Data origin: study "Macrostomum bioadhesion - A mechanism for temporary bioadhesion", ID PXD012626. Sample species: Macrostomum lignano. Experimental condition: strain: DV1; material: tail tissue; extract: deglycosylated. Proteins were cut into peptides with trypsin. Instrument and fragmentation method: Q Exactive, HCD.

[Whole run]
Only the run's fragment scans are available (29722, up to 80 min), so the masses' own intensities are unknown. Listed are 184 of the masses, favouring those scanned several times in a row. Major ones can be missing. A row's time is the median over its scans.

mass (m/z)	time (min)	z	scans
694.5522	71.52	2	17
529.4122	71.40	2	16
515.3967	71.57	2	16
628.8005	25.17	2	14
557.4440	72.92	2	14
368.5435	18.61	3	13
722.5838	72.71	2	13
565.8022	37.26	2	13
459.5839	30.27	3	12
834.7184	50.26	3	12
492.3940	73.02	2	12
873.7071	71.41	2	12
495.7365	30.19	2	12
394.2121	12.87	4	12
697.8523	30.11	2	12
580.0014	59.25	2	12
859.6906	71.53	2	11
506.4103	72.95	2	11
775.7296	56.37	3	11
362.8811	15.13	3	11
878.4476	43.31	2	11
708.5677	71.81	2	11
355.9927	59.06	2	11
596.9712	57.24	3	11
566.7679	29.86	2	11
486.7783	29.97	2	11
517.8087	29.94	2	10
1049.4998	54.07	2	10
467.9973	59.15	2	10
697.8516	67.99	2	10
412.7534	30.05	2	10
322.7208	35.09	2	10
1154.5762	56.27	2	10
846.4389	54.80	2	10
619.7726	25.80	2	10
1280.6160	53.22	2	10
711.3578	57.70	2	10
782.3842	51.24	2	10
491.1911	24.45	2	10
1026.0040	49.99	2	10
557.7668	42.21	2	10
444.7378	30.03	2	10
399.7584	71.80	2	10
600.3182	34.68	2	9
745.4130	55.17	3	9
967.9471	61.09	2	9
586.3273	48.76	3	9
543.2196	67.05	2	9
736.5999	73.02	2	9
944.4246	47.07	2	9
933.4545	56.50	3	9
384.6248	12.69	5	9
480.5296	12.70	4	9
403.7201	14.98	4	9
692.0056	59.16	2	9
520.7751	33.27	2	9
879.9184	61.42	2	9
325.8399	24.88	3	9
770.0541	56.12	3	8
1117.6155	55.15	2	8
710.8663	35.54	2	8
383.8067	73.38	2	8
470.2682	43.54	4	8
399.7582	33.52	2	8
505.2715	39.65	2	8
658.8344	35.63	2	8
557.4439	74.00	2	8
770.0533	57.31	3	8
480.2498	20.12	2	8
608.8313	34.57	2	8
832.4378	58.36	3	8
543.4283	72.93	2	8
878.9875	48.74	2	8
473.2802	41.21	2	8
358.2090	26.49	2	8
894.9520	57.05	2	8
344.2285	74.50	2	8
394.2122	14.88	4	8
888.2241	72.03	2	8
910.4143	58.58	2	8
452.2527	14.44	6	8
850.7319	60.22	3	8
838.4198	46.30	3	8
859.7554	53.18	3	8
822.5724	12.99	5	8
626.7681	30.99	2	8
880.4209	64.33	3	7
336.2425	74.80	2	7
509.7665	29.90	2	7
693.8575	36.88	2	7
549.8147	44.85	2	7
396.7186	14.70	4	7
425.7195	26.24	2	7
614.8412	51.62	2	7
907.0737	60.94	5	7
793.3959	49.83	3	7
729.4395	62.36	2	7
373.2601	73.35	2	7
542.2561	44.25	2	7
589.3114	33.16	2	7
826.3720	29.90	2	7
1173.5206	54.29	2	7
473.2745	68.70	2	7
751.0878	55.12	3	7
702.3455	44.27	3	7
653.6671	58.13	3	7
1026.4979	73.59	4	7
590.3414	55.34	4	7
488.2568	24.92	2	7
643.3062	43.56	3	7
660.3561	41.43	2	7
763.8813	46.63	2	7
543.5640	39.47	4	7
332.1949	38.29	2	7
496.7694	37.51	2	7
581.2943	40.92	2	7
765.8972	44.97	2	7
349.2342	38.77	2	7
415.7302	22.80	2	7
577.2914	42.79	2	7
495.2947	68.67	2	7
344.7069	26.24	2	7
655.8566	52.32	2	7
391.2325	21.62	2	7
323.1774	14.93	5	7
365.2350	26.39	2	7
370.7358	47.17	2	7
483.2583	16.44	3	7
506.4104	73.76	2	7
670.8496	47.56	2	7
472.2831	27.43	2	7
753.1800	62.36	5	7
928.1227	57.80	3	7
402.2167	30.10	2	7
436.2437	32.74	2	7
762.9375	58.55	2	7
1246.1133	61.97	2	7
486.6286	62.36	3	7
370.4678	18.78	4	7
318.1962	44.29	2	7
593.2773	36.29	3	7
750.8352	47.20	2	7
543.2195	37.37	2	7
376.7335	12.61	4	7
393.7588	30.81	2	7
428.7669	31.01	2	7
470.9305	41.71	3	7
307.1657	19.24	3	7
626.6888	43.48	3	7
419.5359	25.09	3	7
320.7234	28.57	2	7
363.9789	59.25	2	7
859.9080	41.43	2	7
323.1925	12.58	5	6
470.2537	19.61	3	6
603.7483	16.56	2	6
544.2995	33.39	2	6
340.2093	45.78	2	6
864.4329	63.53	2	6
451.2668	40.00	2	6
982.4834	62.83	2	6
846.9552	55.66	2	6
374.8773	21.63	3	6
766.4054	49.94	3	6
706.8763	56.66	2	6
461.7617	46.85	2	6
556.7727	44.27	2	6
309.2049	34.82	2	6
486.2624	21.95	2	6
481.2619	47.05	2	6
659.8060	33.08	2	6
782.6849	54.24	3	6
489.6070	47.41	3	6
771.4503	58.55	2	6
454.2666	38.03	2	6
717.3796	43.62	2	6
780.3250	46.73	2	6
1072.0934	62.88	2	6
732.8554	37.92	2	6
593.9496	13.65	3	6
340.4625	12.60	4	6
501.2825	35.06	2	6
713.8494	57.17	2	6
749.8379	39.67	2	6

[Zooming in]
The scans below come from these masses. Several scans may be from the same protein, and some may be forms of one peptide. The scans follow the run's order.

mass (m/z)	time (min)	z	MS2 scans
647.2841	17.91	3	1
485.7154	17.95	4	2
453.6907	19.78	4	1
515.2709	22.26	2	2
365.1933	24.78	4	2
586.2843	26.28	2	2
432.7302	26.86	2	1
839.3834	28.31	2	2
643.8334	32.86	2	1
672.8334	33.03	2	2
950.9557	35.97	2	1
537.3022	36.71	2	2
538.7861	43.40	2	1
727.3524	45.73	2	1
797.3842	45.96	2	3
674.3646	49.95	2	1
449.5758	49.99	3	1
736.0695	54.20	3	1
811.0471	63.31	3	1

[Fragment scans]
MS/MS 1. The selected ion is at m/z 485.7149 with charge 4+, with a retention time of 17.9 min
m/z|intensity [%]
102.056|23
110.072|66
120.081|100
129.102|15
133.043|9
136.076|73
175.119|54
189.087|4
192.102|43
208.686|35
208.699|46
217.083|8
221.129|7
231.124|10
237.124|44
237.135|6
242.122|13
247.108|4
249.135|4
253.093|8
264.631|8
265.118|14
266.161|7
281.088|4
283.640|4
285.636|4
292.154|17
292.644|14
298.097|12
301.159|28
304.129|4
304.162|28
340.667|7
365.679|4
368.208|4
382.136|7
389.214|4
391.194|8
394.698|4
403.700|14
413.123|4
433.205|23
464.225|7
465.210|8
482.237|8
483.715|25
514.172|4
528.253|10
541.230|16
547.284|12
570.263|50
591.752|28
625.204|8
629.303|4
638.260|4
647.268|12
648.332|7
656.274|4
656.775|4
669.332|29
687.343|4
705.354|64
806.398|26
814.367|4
Top candidate: KHDTFETDC(+57.02)HVHEER (high, 99%)
Fragment annotation:
- Imm-E, 102.056
- Imm-H, 110.072
- Imm-F, 120.081
- Imm-C(cam), 133.043
- y1, 175.119
- internal-DT-CO, 189.087
- internal-DT, 217.083
- internal-HV, 237.135
- b2-NH3, 249.135
- internal-HD, 253.093
- b2, 266.161
- y4 2+, 285.636
- internal-C(+57.02)H, 298.097
- y2, 304.162
- y6-H2O 2+, 394.698
- y6 2+, 403.700
- internal-DC(+57.02)H, 413.123
- y3, 433.205
- b4-H2O, 464.225
- b4-NH3, 465.210
- b4, 482.237
- y7 2+, 483.715
- internal-TDC(+57.02)H, 514.172
- y8 2+, 541.230
- y4, 570.263
- y9 2+, 591.752
- b5, 629.303
- y10-H2O 2+, 647.268
- y10 2+, 656.274
- y10 2+ isotope, 656.775
- y5, 669.332
- y6, 806.398
Likely also present: YTGTGTVDR (2+, m/z 485.24): b2 265.118, y3 389.214, y5 547.284, y6 648.332, y7 705.354

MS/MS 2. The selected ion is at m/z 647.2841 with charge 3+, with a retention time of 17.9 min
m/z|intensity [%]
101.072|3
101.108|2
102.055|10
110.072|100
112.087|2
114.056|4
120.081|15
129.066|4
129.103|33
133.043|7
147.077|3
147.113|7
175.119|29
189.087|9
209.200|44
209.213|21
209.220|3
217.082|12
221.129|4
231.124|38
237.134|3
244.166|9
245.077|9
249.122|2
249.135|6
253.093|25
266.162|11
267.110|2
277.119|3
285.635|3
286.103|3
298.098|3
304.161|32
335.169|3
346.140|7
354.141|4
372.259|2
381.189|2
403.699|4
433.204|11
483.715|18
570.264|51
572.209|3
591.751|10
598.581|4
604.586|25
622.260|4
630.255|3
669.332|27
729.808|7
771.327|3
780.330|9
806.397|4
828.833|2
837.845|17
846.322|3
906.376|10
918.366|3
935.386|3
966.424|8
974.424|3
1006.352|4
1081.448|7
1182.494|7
Same neutral mass as scan 1, in a different charge state and at about the same time. Shared peaks include that scan's y3, y4, y4 2+, y5, y6, y6 2+, y7 2+ and y9 2+.
Top candidate: KHDTFETDC(+57.02)HVHEER (high, 99%)
Fragment annotation:
- a1, 101.108
- Imm-E, 102.055
- Imm-H, 110.072
- Imm-R-NH3, 112.087
- Imm-F, 120.081
- Imm-C(cam), 133.043
- y1, 175.119
- internal-DT-CO, 189.087
- internal-DT, 217.082
- internal-TF-CO, 221.129
- internal-HV, 237.134
- internal-TF, 249.122
- b2-NH3, 249.135
- internal-HD, 253.093
- b2, 266.162
- internal-HE, 267.110
- y4-NH3 2+, 277.119
- y4 2+, 285.635
- internal-C(+57.02)H, 298.098
- y2, 304.161
- y5 2+, 335.169
- internal-HDT, 354.141
- b3, 381.189
- y6 2+, 403.699
- y3, 433.204
- y7 2+, 483.715
- y4, 570.264
- y9 2+, 591.751
- y14 3+, 604.586
- y5, 669.332
- y11 2+, 729.808
- y12-H2O 2+, 771.327
- y12 2+, 780.330
- y6, 806.397
- y13-H2O 2+, 828.833
- y13 2+, 837.845
- y14 2+, 906.376
- y7, 966.424
- b8, 974.424
- y8, 1081.448
- y9, 1182.494

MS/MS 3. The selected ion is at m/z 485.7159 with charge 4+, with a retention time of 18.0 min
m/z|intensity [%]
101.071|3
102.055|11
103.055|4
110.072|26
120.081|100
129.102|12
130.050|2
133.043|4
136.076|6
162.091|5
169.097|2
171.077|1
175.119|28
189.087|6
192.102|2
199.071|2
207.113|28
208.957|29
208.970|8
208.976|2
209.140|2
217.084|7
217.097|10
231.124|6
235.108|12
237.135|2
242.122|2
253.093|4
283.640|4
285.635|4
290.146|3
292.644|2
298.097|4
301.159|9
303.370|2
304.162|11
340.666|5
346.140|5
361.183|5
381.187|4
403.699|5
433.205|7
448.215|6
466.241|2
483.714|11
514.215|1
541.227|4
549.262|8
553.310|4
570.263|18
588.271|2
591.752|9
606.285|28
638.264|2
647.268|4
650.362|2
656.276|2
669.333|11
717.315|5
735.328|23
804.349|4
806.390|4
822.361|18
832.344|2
Same precursor as scan 1 and at about the same time. Recurring here: that scan's y4 2+, y5, y6, y6 2+, y7 2+, y8 2+, y9 2+ and y10 2+.
Top candidate: KHDTFETDC(+57.02)HVHEER (high, 99%)
Fragment annotation:
- Imm-E, 102.055
- Imm-H, 110.072
- Imm-F, 120.081
- Imm-C(cam), 133.043
- y1, 175.119
- internal-DT-CO, 189.087
- internal-DT-H2O, 199.071
- internal-HV-CO, 209.140
- internal-DT, 217.084
- internal-HV, 237.135
- internal-HD, 253.093
- y4 2+, 285.635
- internal-C(+57.02)H, 298.097
- y2, 304.162
- b3, 381.187
- y6 2+, 403.699
- y3, 433.205
- y7 2+, 483.714
- y8 2+, 541.227
- y4, 570.263
- y9 2+, 591.752
- y10-H2O 2+, 647.268
- y10 2+, 656.276
- y5, 669.333
- y6, 806.390

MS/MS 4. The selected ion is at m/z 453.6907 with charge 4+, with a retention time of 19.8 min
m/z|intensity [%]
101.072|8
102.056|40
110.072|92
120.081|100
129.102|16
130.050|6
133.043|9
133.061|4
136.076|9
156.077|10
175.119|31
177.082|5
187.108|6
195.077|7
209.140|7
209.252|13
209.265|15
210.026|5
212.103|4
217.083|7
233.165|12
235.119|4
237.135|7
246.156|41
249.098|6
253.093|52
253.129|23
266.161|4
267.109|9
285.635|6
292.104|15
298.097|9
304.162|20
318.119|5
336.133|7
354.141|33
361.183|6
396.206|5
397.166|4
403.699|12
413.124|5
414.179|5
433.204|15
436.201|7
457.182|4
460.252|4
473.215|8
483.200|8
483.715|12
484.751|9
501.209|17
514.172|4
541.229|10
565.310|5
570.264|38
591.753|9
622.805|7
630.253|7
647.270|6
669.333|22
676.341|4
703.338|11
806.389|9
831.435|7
Against scan 2, this peptide measures about 128.10 Da lighter. Recurring here: scan 2's y3, y4, y4 2+, y5, y6, y6 2+, y7 2+ and y9 2+. Moved by the same mass: that scan's b3 to 253.093 (b2 here).
Top candidate: HDTFETDC(+57.02)HVHEER (high, 99%)
Fragment annotation:
- Imm-E, 102.056
- Imm-H, 110.072
- Imm-F, 120.081
- Imm-C(cam), 133.043
- y1, 175.119
- internal-HV-CO, 209.140
- internal-DT, 217.083
- internal-HV, 237.135
- internal-HE-H2O, 249.098
- b2, 253.093
- internal-HE, 267.109
- y4 2+, 285.635
- internal-C(+57.02)H, 298.097
- y2, 304.162
- b3-H2O, 336.133
- b3, 354.141
- internal-C(+57.02)HV, 397.166
- y6 2+, 403.699
- internal-DC(+57.02)H, 413.124
- y3, 433.204
- a4, 473.215
- b4-H2O, 483.200
- y7 2+, 483.715
- b4, 501.209
- internal-TDC(+57.02)H, 514.172
- y8 2+, 541.229
- y4, 570.264
- y9 2+, 591.753
- b5, 630.253
- y10-H2O 2+, 647.270
- y5, 669.333
- y6, 806.389

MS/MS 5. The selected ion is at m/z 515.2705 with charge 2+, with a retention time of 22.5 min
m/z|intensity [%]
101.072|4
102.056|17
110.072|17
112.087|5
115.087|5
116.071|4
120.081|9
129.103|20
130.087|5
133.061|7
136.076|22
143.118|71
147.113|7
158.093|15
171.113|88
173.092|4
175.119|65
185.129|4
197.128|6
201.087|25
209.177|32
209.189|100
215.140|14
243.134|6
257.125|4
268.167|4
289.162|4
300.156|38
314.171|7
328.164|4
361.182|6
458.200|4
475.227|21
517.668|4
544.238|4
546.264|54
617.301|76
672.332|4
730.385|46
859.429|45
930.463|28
Top candidate: VAELAANADR (high, 99%)
Fragment annotation:
- Imm-E, 102.056
- Imm-R-NH3, 112.087
- a2, 143.118
- y1-NH3, 158.093
- b2, 171.113
- internal-AE-CO, 173.092
- y1, 175.119
- internal-LA, 185.129
- internal-AE, 201.087
- internal-EL-CO, 215.140
- internal-EL, 243.134
- internal-AAN, 257.125
- b3, 300.156
- internal-AEL, 314.171
- internal-AANA, 328.164
- y3, 361.182
- y4-NH3, 458.200
- y4, 475.227
- y5, 546.264
- y6, 617.301
- y7, 730.385
- y8, 859.429
- y9, 930.463

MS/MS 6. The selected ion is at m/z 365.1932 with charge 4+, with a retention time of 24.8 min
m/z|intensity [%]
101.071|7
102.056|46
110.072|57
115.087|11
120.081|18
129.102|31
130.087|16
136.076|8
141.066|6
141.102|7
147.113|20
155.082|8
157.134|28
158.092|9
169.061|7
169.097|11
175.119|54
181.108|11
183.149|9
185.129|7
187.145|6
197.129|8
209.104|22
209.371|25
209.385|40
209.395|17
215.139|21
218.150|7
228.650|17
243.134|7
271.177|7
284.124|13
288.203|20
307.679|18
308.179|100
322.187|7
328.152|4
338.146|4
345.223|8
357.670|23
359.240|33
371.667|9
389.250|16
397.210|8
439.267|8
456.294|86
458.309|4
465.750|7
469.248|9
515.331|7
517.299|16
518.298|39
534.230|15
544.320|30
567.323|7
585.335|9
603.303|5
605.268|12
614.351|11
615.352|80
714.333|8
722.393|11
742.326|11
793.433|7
Top candidate: LEGDIHAHEPAIR (high, 99%)
Fragment annotation:
- Imm-E, 102.056
- Imm-H, 110.072
- y1-NH3, 158.092
- y1, 175.119
- a2, 215.139
- y4 2+, 228.650
- b2, 243.134
- y2-NH3, 271.177
- y2, 288.203
- internal-IHA, 322.187
- internal-AHE, 338.146
- y3, 359.240
- y4-NH3, 439.267
- y4, 456.294
- y8 2+, 465.750
- y5-H2O, 567.323
- y5, 585.335
- y6, 722.393
- y7, 793.433

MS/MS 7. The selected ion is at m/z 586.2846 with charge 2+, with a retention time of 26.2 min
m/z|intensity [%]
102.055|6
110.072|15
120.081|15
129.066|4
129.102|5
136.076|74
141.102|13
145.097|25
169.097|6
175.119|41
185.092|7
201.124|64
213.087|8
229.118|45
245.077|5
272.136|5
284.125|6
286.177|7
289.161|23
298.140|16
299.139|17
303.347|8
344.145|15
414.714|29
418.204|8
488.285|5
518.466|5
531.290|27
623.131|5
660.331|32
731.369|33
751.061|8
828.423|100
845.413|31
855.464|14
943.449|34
Top candidate: VEDPAEIENR (high, 99%)
Fragment annotation:
- Imm-E, 102.055
- internal-PA-CO, 141.102
- internal-PA, 169.097
- y1, 175.119
- internal-DP-CO, 185.092
- a2, 201.124
- internal-DP, 213.087
- b2, 229.118
- internal-ED, 245.077
- y2-NH3, 272.136
- internal-DPA, 284.125
- y2, 289.161
- internal-PAE, 298.140
- b3, 344.145
- y7 2+, 414.714
- y3, 418.204
- y4, 531.290
- y5, 660.331
- y6, 731.369
- y7, 828.423
- y8, 943.449

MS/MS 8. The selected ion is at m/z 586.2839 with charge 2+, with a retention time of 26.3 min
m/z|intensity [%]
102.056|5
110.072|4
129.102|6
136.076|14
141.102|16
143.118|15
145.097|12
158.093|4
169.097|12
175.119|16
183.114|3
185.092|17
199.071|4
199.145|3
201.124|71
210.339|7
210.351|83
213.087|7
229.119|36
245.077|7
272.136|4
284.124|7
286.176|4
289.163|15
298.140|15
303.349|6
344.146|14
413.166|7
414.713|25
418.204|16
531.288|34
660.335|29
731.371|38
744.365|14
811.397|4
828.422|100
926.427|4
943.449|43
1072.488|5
Same precursor as scan 7 and at about the same time. The peaks in common include that scan's y2, y3, y4, y5, y6, y7, y7 2+ and y8.
Top candidate: VEDPAEIENR (high, 99%)
Fragment annotation:
- Imm-E, 102.056
- internal-PA-CO, 141.102
- y1-NH3, 158.093
- internal-PA, 169.097
- y1, 175.119
- internal-DP-CO, 185.092
- a2, 201.124
- internal-DP, 213.087
- b2, 229.119
- internal-ED, 245.077
- y2-NH3, 272.136
- internal-DPA, 284.124
- y2, 289.163
- internal-PAE, 298.140
- b3, 344.146
- internal-EDPA, 413.166
- y7 2+, 414.713
- y3, 418.204
- y4, 531.288
- y5, 660.335
- y6, 731.371
- y7-NH3, 811.397
- y7, 828.422
- y8-NH3, 926.427
- y8, 943.449
- y9, 1072.488

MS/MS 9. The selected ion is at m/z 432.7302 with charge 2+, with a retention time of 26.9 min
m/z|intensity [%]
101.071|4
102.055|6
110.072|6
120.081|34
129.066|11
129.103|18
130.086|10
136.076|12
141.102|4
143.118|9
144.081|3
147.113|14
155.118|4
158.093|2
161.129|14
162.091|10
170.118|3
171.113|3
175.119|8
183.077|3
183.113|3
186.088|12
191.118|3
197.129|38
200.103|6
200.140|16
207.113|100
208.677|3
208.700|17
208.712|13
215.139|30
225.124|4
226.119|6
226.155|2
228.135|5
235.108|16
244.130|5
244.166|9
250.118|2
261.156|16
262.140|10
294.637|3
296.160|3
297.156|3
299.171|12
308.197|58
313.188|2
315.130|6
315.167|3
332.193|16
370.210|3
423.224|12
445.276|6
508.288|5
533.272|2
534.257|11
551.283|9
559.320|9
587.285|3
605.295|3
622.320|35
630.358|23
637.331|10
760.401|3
Top candidate: SFANIANK (fairly high, 90%)
Fragment annotation:
- Imm-F, 120.081
- y1-H2O, 129.103
- y1-NH3, 130.086
- y1, 147.113
- a2, 207.113
- b2, 235.108
- y2-NH3, 244.130
- y2, 261.156
- internal-ANI, 299.171
- y3-NH3, 315.167
- y3, 332.193
- internal-ANIA, 370.210
- y4, 445.276
- b5, 533.272
- y5, 559.320
- b6-NH3, 587.285
- y6, 630.358
- y7-NH3, 760.401

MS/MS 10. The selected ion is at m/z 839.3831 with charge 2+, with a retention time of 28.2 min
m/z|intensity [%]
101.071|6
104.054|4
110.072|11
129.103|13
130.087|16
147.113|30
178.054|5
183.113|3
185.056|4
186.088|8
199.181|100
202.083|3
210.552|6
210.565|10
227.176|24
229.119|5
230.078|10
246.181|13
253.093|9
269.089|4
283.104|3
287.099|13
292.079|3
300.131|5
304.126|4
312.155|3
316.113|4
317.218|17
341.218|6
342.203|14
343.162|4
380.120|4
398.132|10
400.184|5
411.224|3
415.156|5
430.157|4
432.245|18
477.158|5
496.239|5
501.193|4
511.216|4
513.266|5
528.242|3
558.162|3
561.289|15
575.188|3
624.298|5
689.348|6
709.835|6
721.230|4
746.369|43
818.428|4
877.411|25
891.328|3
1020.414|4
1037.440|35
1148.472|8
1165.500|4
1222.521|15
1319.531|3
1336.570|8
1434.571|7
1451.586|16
Top candidate: LIDNGQC(+57.02)MGQEDAVK (high, 99%)
Fragment annotation:
- Imm-Q, 101.071
- Imm-M, 104.054
- y1-H2O, 129.103
- y1-NH3, 130.087
- y1, 147.113
- internal-GQ, 186.088
- a2, 199.181
- internal-DN-CO, 202.083
- b2, 227.176
- internal-ID, 229.119
- internal-DN, 230.078
- y2, 246.181
- internal-DNG, 287.099
- internal-C(+57.02)M, 292.079
- internal-NGQ, 300.131
- internal-EDA, 316.113
- y3, 317.218
- b3, 342.203
- internal-IDN, 343.162
- internal-IDNG, 400.184
- internal-DNGQ, 415.156
- internal-GQED, 430.157
- y4, 432.245
- internal-GQC(+57.02)M, 477.158
- b5-NH3, 496.239
- b5, 513.266
- y5, 561.289
- b6-NH3, 624.298
- y6, 689.348
- y7, 746.369
- y8, 877.411
- y9-NH3, 1020.414
- y9, 1037.440
- y10-NH3, 1148.472
- y10, 1165.500
- y11, 1222.521
- y12-NH3, 1319.531
- y12, 1336.570
- y13-NH3, 1434.571
- y13, 1451.586

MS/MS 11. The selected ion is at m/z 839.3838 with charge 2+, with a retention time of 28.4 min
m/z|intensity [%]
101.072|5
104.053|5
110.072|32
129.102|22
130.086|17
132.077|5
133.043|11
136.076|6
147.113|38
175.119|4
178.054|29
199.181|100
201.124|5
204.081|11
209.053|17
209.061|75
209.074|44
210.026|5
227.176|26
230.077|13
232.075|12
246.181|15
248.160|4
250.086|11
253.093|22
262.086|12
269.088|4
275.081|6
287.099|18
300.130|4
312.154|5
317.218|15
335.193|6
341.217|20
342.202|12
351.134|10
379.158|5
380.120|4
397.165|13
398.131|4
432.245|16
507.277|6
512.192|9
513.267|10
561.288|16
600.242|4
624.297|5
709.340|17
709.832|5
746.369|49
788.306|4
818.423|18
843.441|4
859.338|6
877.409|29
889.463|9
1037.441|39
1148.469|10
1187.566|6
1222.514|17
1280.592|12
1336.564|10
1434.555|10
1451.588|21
Same precursor as scan 10 and at about the same time. Shared peaks include that scan's y4, y5, y7, y8, y9, y11, y12 and y13.
Top candidate: LIDNGQC(+57.02)MGQEDAVK (high, 99%)
Fragment annotation:
- Imm-Q, 101.072
- Imm-M, 104.053
- y1-H2O, 129.102
- y1-NH3, 130.086
- Imm-C(cam), 133.043
- y1, 147.113
- a2, 199.181
- b2, 227.176
- internal-DN, 230.077
- y2, 246.181
- internal-DNG, 287.099
- internal-NGQ, 300.130
- y3, 317.218
- b3, 342.202
- y4, 432.245
- b5, 513.267
- y5, 561.288
- b6-NH3, 624.297
- y7, 746.369
- y8, 877.409
- y9, 1037.441
- y10-NH3, 1148.469
- y11, 1222.514
- y12, 1336.564
- y13-NH3, 1434.555
- y13, 1451.588

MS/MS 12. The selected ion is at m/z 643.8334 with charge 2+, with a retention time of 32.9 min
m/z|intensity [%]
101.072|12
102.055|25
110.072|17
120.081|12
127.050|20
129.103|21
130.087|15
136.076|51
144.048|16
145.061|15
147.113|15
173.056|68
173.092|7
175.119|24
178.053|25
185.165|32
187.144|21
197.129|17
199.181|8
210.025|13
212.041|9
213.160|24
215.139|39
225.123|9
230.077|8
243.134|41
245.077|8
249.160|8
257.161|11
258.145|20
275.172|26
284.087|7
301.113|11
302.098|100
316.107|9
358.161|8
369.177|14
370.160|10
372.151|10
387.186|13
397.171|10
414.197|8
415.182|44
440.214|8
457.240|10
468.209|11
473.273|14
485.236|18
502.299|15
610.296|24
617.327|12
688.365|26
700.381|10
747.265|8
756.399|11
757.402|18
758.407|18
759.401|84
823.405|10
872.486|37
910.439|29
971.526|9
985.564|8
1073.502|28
Top candidate: GDELIAADNIQK (high, 99%)
Fragment annotation:
- Imm-Q, 101.072
- Imm-E, 102.055
- y1-H2O, 129.103
- y1-NH3, 130.087
- a2, 145.061
- y1, 147.113
- b2, 173.056
- y2-H2O, 257.161
- y2-NH3, 258.145
- y2, 275.172
- b3-H2O, 284.087
- internal-ADN, 301.113
- b3, 302.098
- internal-DEL, 358.161
- internal-AADN, 372.151
- a4, 387.186
- b4-H2O, 397.171
- internal-ADNI, 414.197
- b4, 415.182
- y4, 502.299
- y5, 617.327
- y6, 688.365
- y7, 759.401
- y8, 872.486
- y9, 985.564

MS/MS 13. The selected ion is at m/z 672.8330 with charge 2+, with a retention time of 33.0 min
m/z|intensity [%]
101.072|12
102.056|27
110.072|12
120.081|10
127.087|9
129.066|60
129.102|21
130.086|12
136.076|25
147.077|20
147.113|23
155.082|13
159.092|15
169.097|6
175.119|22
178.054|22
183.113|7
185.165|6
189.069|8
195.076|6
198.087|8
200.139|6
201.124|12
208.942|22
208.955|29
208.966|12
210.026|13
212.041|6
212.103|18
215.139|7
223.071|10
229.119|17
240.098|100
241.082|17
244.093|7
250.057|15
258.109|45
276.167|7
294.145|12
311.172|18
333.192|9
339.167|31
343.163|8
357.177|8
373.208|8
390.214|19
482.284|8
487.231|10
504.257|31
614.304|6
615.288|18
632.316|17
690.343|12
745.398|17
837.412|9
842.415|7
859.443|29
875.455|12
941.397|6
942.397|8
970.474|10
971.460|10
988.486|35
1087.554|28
Top candidate: EQVENLQNGWK (high, 99%)
Fragment annotation:
- Imm-Q, 101.072
- a1, 102.056
- y1-H2O, 129.102
- y1-NH3, 130.086
- y1, 147.113
- Imm-W, 159.092
- internal-VE-CO, 201.124
- internal-VE, 229.119
- b2-H2O, 240.098
- b2-NH3, 241.082
- internal-EN, 244.093
- b2, 258.109
- y2, 333.192
- b3-H2O, 339.167
- internal-VEN, 343.163
- b3, 357.177
- y6 2+, 373.208
- y3, 390.214
- y4-NH3, 487.231
- y4, 504.257
- y5-NH3, 615.288
- y5, 632.316
- y6, 745.398
- y7-NH3, 842.415
- y7, 859.443
- y8-H2O, 970.474
- y8-NH3, 971.460
- y8, 988.486
- y9, 1087.554

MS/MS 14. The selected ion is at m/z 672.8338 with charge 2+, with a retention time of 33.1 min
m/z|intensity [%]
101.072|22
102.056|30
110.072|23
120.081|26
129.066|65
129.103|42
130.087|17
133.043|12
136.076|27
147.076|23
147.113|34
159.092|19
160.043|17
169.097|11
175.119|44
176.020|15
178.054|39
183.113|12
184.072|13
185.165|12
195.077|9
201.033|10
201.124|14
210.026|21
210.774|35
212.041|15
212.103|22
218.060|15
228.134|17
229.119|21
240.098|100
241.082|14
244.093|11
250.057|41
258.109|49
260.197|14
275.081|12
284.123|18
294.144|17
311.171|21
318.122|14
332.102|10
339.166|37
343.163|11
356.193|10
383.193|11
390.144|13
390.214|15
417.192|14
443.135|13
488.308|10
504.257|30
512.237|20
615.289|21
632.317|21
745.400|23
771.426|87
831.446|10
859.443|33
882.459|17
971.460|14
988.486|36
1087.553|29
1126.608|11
The same precursor as scan 13 and at about the same time. Recurring here: that scan's y1, y3, y4, y5, y6, y7, y8 and y9.
Top candidate: EQVENLQNGWK (high, 99%)
Fragment annotation:
- Imm-Q, 101.072
- a1, 102.056
- y1-H2O, 129.103
- y1-NH3, 130.087
- y1, 147.113
- Imm-W, 159.092
- b2-H2O, 240.098
- b2-NH3, 241.082
- b2, 258.109
- b3-H2O, 339.166
- internal-VEN, 343.163
- internal-NLQ, 356.193
- y3, 390.214
- y4, 504.257
- y5-NH3, 615.289
- y5, 632.317
- y6, 745.400
- y7, 859.443
- y8-NH3, 971.460
- y8, 988.486
- y9, 1087.553

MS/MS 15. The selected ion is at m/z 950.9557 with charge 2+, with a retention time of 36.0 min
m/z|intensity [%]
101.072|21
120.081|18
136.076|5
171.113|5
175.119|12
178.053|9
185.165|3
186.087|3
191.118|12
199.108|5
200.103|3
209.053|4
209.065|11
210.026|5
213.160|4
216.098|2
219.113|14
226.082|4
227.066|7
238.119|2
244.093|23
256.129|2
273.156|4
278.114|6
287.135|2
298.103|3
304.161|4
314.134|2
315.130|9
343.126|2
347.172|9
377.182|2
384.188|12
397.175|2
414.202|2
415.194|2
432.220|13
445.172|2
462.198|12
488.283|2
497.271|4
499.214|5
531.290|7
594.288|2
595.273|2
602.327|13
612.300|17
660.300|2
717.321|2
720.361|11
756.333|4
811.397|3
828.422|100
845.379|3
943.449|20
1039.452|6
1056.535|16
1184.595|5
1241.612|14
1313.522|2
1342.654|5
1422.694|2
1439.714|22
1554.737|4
Top candidate: FAQDPTGQLDPEAVQER (high, 99%)
Fragment annotation:
- Imm-Q, 101.072
- Imm-F, 120.081
- internal-AV, 171.113
- y1, 175.119
- internal-GQ, 186.087
- a2, 191.118
- internal-PT, 199.108
- internal-AQ, 200.103
- internal-QD-CO, 216.098
- b2, 219.113
- internal-PTG-H2O, 238.119
- internal-QD, 244.093
- internal-PTG, 256.129
- y2-NH3, 287.135
- y2, 304.161
- internal-DPT, 314.134
- internal-AQD, 315.130
- b3, 347.172
- internal-PTGQ, 384.188
- y3-NH3, 415.194
- y3, 432.220
- b4-NH3, 445.172
- b4, 462.198
- internal-PTGQL, 497.271
- y4, 531.290
- y5, 602.327
- y11-H2O 2+, 612.300
- b6, 660.300
- b7, 717.321
- y13 2+, 720.361
- y7-NH3, 811.397
- y7, 828.422
- b8, 845.379
- y8, 943.449
- y9, 1056.535
- y10, 1184.595
- y11, 1241.612
- y12, 1342.654
- y13-NH3, 1422.694
- y13, 1439.714
- y14, 1554.737

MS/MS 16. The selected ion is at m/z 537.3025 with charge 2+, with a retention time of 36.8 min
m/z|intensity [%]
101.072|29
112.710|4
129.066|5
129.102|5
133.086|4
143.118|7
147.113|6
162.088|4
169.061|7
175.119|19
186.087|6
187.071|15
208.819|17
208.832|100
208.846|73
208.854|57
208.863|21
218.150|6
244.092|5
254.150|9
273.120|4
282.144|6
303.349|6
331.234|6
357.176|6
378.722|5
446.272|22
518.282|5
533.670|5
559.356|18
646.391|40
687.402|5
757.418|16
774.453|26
Top candidate: EGIQSISALR (high, 99%)
Fragment annotation:
- Imm-Q, 101.072
- b2-H2O, 169.061
- y1, 175.119
- b2, 187.071
- b3-H2O, 282.144
- y7-H2O 2+, 378.722
- y4, 446.272
- y5, 559.356
- y6, 646.391
- y7-NH3, 757.418
- y7, 774.453

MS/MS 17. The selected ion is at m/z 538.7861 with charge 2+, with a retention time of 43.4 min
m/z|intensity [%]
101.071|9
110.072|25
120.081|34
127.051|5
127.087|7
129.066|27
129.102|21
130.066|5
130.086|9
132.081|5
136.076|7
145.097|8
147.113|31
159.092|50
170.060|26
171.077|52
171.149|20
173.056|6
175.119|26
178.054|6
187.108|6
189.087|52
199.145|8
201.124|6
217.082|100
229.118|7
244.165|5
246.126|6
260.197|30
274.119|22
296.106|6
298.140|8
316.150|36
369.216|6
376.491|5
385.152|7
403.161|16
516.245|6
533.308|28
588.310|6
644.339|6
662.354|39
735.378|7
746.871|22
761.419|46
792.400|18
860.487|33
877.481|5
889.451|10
Top candidate: TDVVESWIK (high, 99%)
Fragment annotation:
- y1-H2O, 129.102
- y1-NH3, 130.086
- y1, 147.113
- Imm-W, 159.092
- internal-VV-CO, 171.149
- a2, 189.087
- internal-VV, 199.145
- internal-VE-CO, 201.124
- b2, 217.082
- internal-VE, 229.118
- internal-SW-CO, 246.126
- y2, 260.197
- internal-SW, 274.119
- b3-H2O, 298.140
- b3, 316.150
- internal-ESW-H2O, 385.152
- internal-ESW, 403.161
- internal-ESWI, 516.245
- y4, 533.308
- y5-H2O, 644.339
- y5, 662.354
- y6, 761.419
- y7, 860.487

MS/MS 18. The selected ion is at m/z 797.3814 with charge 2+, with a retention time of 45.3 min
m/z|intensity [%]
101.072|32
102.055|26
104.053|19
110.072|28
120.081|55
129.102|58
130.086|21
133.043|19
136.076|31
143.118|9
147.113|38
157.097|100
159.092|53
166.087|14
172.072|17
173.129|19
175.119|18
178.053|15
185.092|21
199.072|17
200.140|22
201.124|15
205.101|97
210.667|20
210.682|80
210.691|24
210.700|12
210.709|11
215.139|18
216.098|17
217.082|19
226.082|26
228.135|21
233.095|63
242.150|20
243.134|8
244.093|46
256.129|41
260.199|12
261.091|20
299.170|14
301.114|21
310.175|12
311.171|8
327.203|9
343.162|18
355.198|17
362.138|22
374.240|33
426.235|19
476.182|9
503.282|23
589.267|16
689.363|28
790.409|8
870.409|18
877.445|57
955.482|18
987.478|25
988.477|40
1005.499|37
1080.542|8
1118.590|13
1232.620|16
Top candidate: TMENIQSTWENLK (high, 99%)
Fragment annotation:
- Imm-Q, 101.072
- Imm-E, 102.055
- Imm-M, 104.053
- y1-H2O, 129.102
- y1-NH3, 130.086
- y1, 147.113
- Imm-W, 159.092
- a2, 205.101
- b2, 233.095
- y2, 260.199
- b3, 362.138
- y3, 374.240
- b4, 476.182
- y4, 503.282
- b5, 589.267
- y5, 689.363
- y6, 790.409
- y7, 877.445
- y8-NH3, 988.477
- y8, 1005.499
- y9, 1118.590
- y10, 1232.620

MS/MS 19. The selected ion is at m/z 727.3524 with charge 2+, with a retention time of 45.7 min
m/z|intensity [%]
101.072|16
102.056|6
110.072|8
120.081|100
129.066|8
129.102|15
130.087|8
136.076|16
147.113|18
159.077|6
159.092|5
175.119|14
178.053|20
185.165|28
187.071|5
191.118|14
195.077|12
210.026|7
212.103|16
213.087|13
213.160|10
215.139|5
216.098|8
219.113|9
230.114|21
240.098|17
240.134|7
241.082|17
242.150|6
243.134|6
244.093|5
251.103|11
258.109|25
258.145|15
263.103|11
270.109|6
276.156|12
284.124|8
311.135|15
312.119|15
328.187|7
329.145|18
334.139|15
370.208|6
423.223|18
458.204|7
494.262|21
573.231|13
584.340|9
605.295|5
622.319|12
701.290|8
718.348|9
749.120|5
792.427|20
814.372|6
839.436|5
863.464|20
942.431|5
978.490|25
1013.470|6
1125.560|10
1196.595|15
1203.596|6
Top candidate: QEAFDAGLQAFEK (high, 99%)
Fragment annotation:
- a1, 101.072
- Imm-E, 102.056
- Imm-F, 120.081
- internal-AG, 129.066
- y1-H2O, 129.102
- y1-NH3, 130.087
- y1, 147.113
- internal-DA-CO, 159.077
- internal-DA, 187.071
- internal-AF-CO, 191.118
- internal-AF, 219.113
- a2, 230.114
- b2-H2O, 240.098
- b2-NH3, 241.082
- internal-LQ, 242.150
- internal-DAG, 244.093
- b2, 258.109
- y2-H2O, 258.145
- internal-FD, 263.103
- y2, 276.156
- b3-H2O, 311.135
- b3-NH3, 312.119
- b3, 329.145
- internal-AFD, 334.139
- internal-AGLQ, 370.208
- y3, 423.223
- b4-H2O, 458.204
- y4, 494.262
- b5-H2O, 573.231
- y5-NH3, 605.295
- y5, 622.319
- b7-H2O, 701.290
- parent-H2O 2+, 718.348
- y7, 792.427
- b8-H2O, 814.372
- y8, 863.464
- b9-H2O, 942.431
- y9, 978.490
- b10-H2O, 1013.470
- y10, 1125.560
- y11, 1196.595

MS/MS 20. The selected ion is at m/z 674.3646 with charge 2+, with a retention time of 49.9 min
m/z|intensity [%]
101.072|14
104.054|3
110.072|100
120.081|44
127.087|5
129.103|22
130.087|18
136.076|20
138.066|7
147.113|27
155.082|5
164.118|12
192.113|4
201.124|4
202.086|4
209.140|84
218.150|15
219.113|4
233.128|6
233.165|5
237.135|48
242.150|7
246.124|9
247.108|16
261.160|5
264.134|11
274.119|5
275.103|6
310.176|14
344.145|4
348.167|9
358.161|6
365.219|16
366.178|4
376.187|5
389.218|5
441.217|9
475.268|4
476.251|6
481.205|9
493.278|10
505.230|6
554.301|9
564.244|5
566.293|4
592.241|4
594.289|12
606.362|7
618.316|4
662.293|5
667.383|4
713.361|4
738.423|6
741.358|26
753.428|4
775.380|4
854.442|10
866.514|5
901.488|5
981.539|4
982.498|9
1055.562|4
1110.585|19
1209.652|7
Top candidate: HVEDLFLQFAK via the M+1 peak (high, 99%)
Fragment annotation:
- Imm-Q, 101.072
- Imm-H, 110.072
- Imm-F, 120.081
- y1-H2O, 129.103
- y1-NH3, 130.087
- y1, 147.113
- y2-NH3, 201.124
- a2, 209.140
- y2, 218.150
- internal-FA, 219.113
- internal-LF-CO, 233.165
- b2, 237.135
- internal-LQ, 242.150
- internal-LF, 261.160
- internal-VED, 344.145
- b3-H2O, 348.167
- internal-EDL, 358.161
- y3, 365.219
- b3, 366.178
- internal-DLF, 376.187
- internal-FLQ, 389.218
- y4-H2O, 475.268
- y4-NH3, 476.251
- b4, 481.205
- y4, 493.278
- internal-EDLF, 505.230
- a5, 566.293
- b5, 594.289
- y5, 606.362
- a6, 713.361
- b6, 741.358
- y6, 753.428
- b7, 854.442
- y7, 866.514
- y8, 981.539
- b8, 982.498
- y9, 1110.585
- y10, 1209.652

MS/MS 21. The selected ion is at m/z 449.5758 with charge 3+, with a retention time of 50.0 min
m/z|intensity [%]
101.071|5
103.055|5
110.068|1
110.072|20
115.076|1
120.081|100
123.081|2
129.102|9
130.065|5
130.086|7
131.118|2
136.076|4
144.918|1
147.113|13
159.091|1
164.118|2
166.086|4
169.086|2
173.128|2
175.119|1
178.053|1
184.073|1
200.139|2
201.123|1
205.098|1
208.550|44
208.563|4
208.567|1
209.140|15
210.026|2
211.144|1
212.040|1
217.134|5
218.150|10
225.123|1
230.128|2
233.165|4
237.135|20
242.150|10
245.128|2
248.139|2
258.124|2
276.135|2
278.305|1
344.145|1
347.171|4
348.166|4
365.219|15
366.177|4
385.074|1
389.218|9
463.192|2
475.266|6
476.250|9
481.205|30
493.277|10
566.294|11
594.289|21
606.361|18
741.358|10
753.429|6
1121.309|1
Top candidate: HVEDLFLQFAK (high, 99%)
Fragment annotation:
- Imm-Q, 101.071
- Imm-H, 110.072
- Imm-F, 120.081
- y1-H2O, 129.102
- y1-NH3, 130.086
- y1, 147.113
- y2-H2O, 200.139
- y2-NH3, 201.123
- a2, 209.140
- y2, 218.150
- b2, 237.135
- internal-LQ, 242.150
- internal-QF-CO, 248.139
- internal-QF, 276.135
- internal-VED, 344.145
- internal-QFA, 347.171
- b3-H2O, 348.166
- y3, 365.219
- b3, 366.177
- internal-FLQ, 389.218
- b4-H2O, 463.192
- y4-H2O, 475.266
- y4-NH3, 476.250
- b4, 481.205
- y4, 493.277
- a5, 566.294
- b5, 594.289
- y5, 606.361
- b6, 741.358
- y6, 753.429

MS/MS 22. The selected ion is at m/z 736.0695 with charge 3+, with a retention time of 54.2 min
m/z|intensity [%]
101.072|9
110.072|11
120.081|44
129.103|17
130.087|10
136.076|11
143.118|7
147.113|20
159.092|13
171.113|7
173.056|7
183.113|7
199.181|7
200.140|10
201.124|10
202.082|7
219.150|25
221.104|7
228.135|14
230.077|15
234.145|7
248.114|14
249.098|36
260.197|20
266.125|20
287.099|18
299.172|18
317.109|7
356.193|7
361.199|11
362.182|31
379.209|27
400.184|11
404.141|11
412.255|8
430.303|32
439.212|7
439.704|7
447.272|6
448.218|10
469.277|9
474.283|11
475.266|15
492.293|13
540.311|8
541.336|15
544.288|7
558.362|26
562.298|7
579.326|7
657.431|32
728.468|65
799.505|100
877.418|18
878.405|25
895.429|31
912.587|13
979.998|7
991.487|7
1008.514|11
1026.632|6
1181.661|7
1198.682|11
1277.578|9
Top candidate: QHLLSSNDLGDNLAAVQGLLK (high, 99%)
Fragment annotation:
- a1, 101.072
- Imm-H, 110.072
- y1-H2O, 129.103
- y1-NH3, 130.087
- internal-LG-CO, 143.118
- y1, 147.113
- internal-LG, 171.113
- internal-GD, 173.056
- internal-LS-H2O, 183.113
- internal-NL-CO, 200.140
- internal-LS, 201.124
- internal-SN, 202.082
- internal-NL, 228.135
- internal-ND, 230.077
- b2-H2O, 248.114
- b2-NH3, 249.098
- y2, 260.197
- b2, 266.125
- internal-GDN, 287.099
- internal-NLA, 299.172
- internal-SND, 317.109
- internal-AVQG, 356.193
- b3-H2O, 361.199
- b3-NH3, 362.182
- b3, 379.209
- internal-NDLG, 400.184
- internal-SSND, 404.141
- internal-QGLL, 412.255
- y4, 430.303
- b8-H2O 2+, 439.212
- b8-NH3 2+, 439.704
- b8 2+, 448.218
- b4-H2O, 474.283
- b4-NH3, 475.266
- b4, 492.293
- y5-NH3, 541.336
- y5, 558.362
- b5-NH3, 562.298
- b5, 579.326
- y6, 657.431
- y7, 728.468
- y8, 799.505
- b8-H2O, 877.418
- b8-NH3, 878.405
- b8, 895.429
- y9, 912.587
- b9-NH3, 991.487
- b9, 1008.514
- y10, 1026.632
- y12-NH3, 1181.661
- y12, 1198.682
- b12-NH3, 1277.578

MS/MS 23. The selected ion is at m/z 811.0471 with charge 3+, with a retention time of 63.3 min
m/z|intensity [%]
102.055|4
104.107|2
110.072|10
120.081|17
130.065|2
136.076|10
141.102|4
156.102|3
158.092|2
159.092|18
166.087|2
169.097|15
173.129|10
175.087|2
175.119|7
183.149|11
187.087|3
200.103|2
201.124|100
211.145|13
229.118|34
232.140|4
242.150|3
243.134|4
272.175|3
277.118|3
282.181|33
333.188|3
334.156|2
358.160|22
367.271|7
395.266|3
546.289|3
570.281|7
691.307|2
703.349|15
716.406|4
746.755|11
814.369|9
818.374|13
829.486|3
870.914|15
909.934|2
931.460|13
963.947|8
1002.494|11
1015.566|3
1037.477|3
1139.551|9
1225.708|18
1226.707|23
Top candidate: DIEFWLEETEHALDNQQTGR (high, 99%)
Fragment annotation:
- Imm-E, 102.055
- Imm-H, 110.072
- Imm-F, 120.081
- y1-NH3, 158.092
- Imm-W, 159.092
- y1, 175.119
- a2, 201.124
- b2, 229.118
- y2, 232.140
- internal-IE, 243.134
- internal-EF, 277.118
- y3, 333.188
- internal-FW, 334.156
- b3, 358.160
- y10 2+, 570.281
- b5, 691.307
- y6, 703.349
- y14 2+, 814.369
- y7, 818.374
- y15 2+, 870.914
- y8, 931.460
- y16 2+, 963.947
- y9, 1002.494
- y17 2+, 1037.477
- y10, 1139.551

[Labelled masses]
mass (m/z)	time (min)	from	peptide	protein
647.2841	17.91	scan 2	KHDTFETDC(+57.02)HVHEER	SH3 domain-containing protein (A0A267GU25)
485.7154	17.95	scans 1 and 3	KHDTFETDC(+57.02)HVHEER	SH3 domain-containing protein (A0A267GU25)
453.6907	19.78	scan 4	HDTFETDC(+57.02)HVHEER	SH3 domain-containing protein (A0A267GU25)
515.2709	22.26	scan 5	VAELAANADR	SH3 domain-containing protein (A0A267GU25)
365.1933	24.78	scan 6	LEGDIHAHEPAIR	SH3 domain-containing protein (A0A267GU25)
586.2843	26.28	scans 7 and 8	VEDPAEIENR	SH3 domain-containing protein (A0A267GU25)
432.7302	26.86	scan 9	SFANIANK	SH3 domain-containing protein (A0A267GU25)
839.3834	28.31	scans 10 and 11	LIDNGQC(+57.02)MGQEDAVK	SH3 domain-containing protein (A0A267GU25)
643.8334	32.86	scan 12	GDELIAADNIQK	SH3 domain-containing protein (A0A267GU25)
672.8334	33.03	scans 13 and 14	EQVENLQNGWK	SH3 domain-containing protein (A0A267GU25)
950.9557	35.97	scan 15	FAQDPTGQLDPEAVQER	SH3 domain-containing protein (A0A267GU25)
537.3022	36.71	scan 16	EGIQSISALR	SH3 domain-containing protein (A0A267GU25)
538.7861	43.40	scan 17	TDVVESWIK	SH3 domain-containing protein (A0A267GU25)
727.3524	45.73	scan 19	QEAFDAGLQAFEK	SH3 domain-containing protein (A0A267GU25)
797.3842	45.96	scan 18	TMENIQSTWENLK	SH3 domain-containing protein (A0A267GU25)
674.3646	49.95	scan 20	HVEDLFLQFAK via the M+1 peak	SH3 domain-containing protein (A0A267GU25)
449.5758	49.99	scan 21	HVEDLFLQFAK	SH3 domain-containing protein (A0A267GU25)
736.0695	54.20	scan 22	QHLLSSNDLGDNLAAVQGLLK	SH3 domain-containing protein (A0A267GU25)
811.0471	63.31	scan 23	DIEFWLEETEHALDNQQTGR	SH3 domain-containing protein (A0A267GU25)

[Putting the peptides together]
- Scans 1, 2, 3, 4, 5, 6, 7, 8, 9, 10, 11, 12, 13, 14, 15, 16, 17, 18, 19, 20, 21, 22 and 23: 17 peptides of SH3 domain-containing protein (BOX15_Mlig018154g1, A0A267GU25). These scans cover residues 1545-1554, 1565-1590, 1618-1637, 1669-1685, 1756-1768, 1783-1792, 1838-1873, 1881-1892, 1933-1941, 1966-1988, 2036-2046, 2119-2131 and 2157-2164 of its 2416 residues.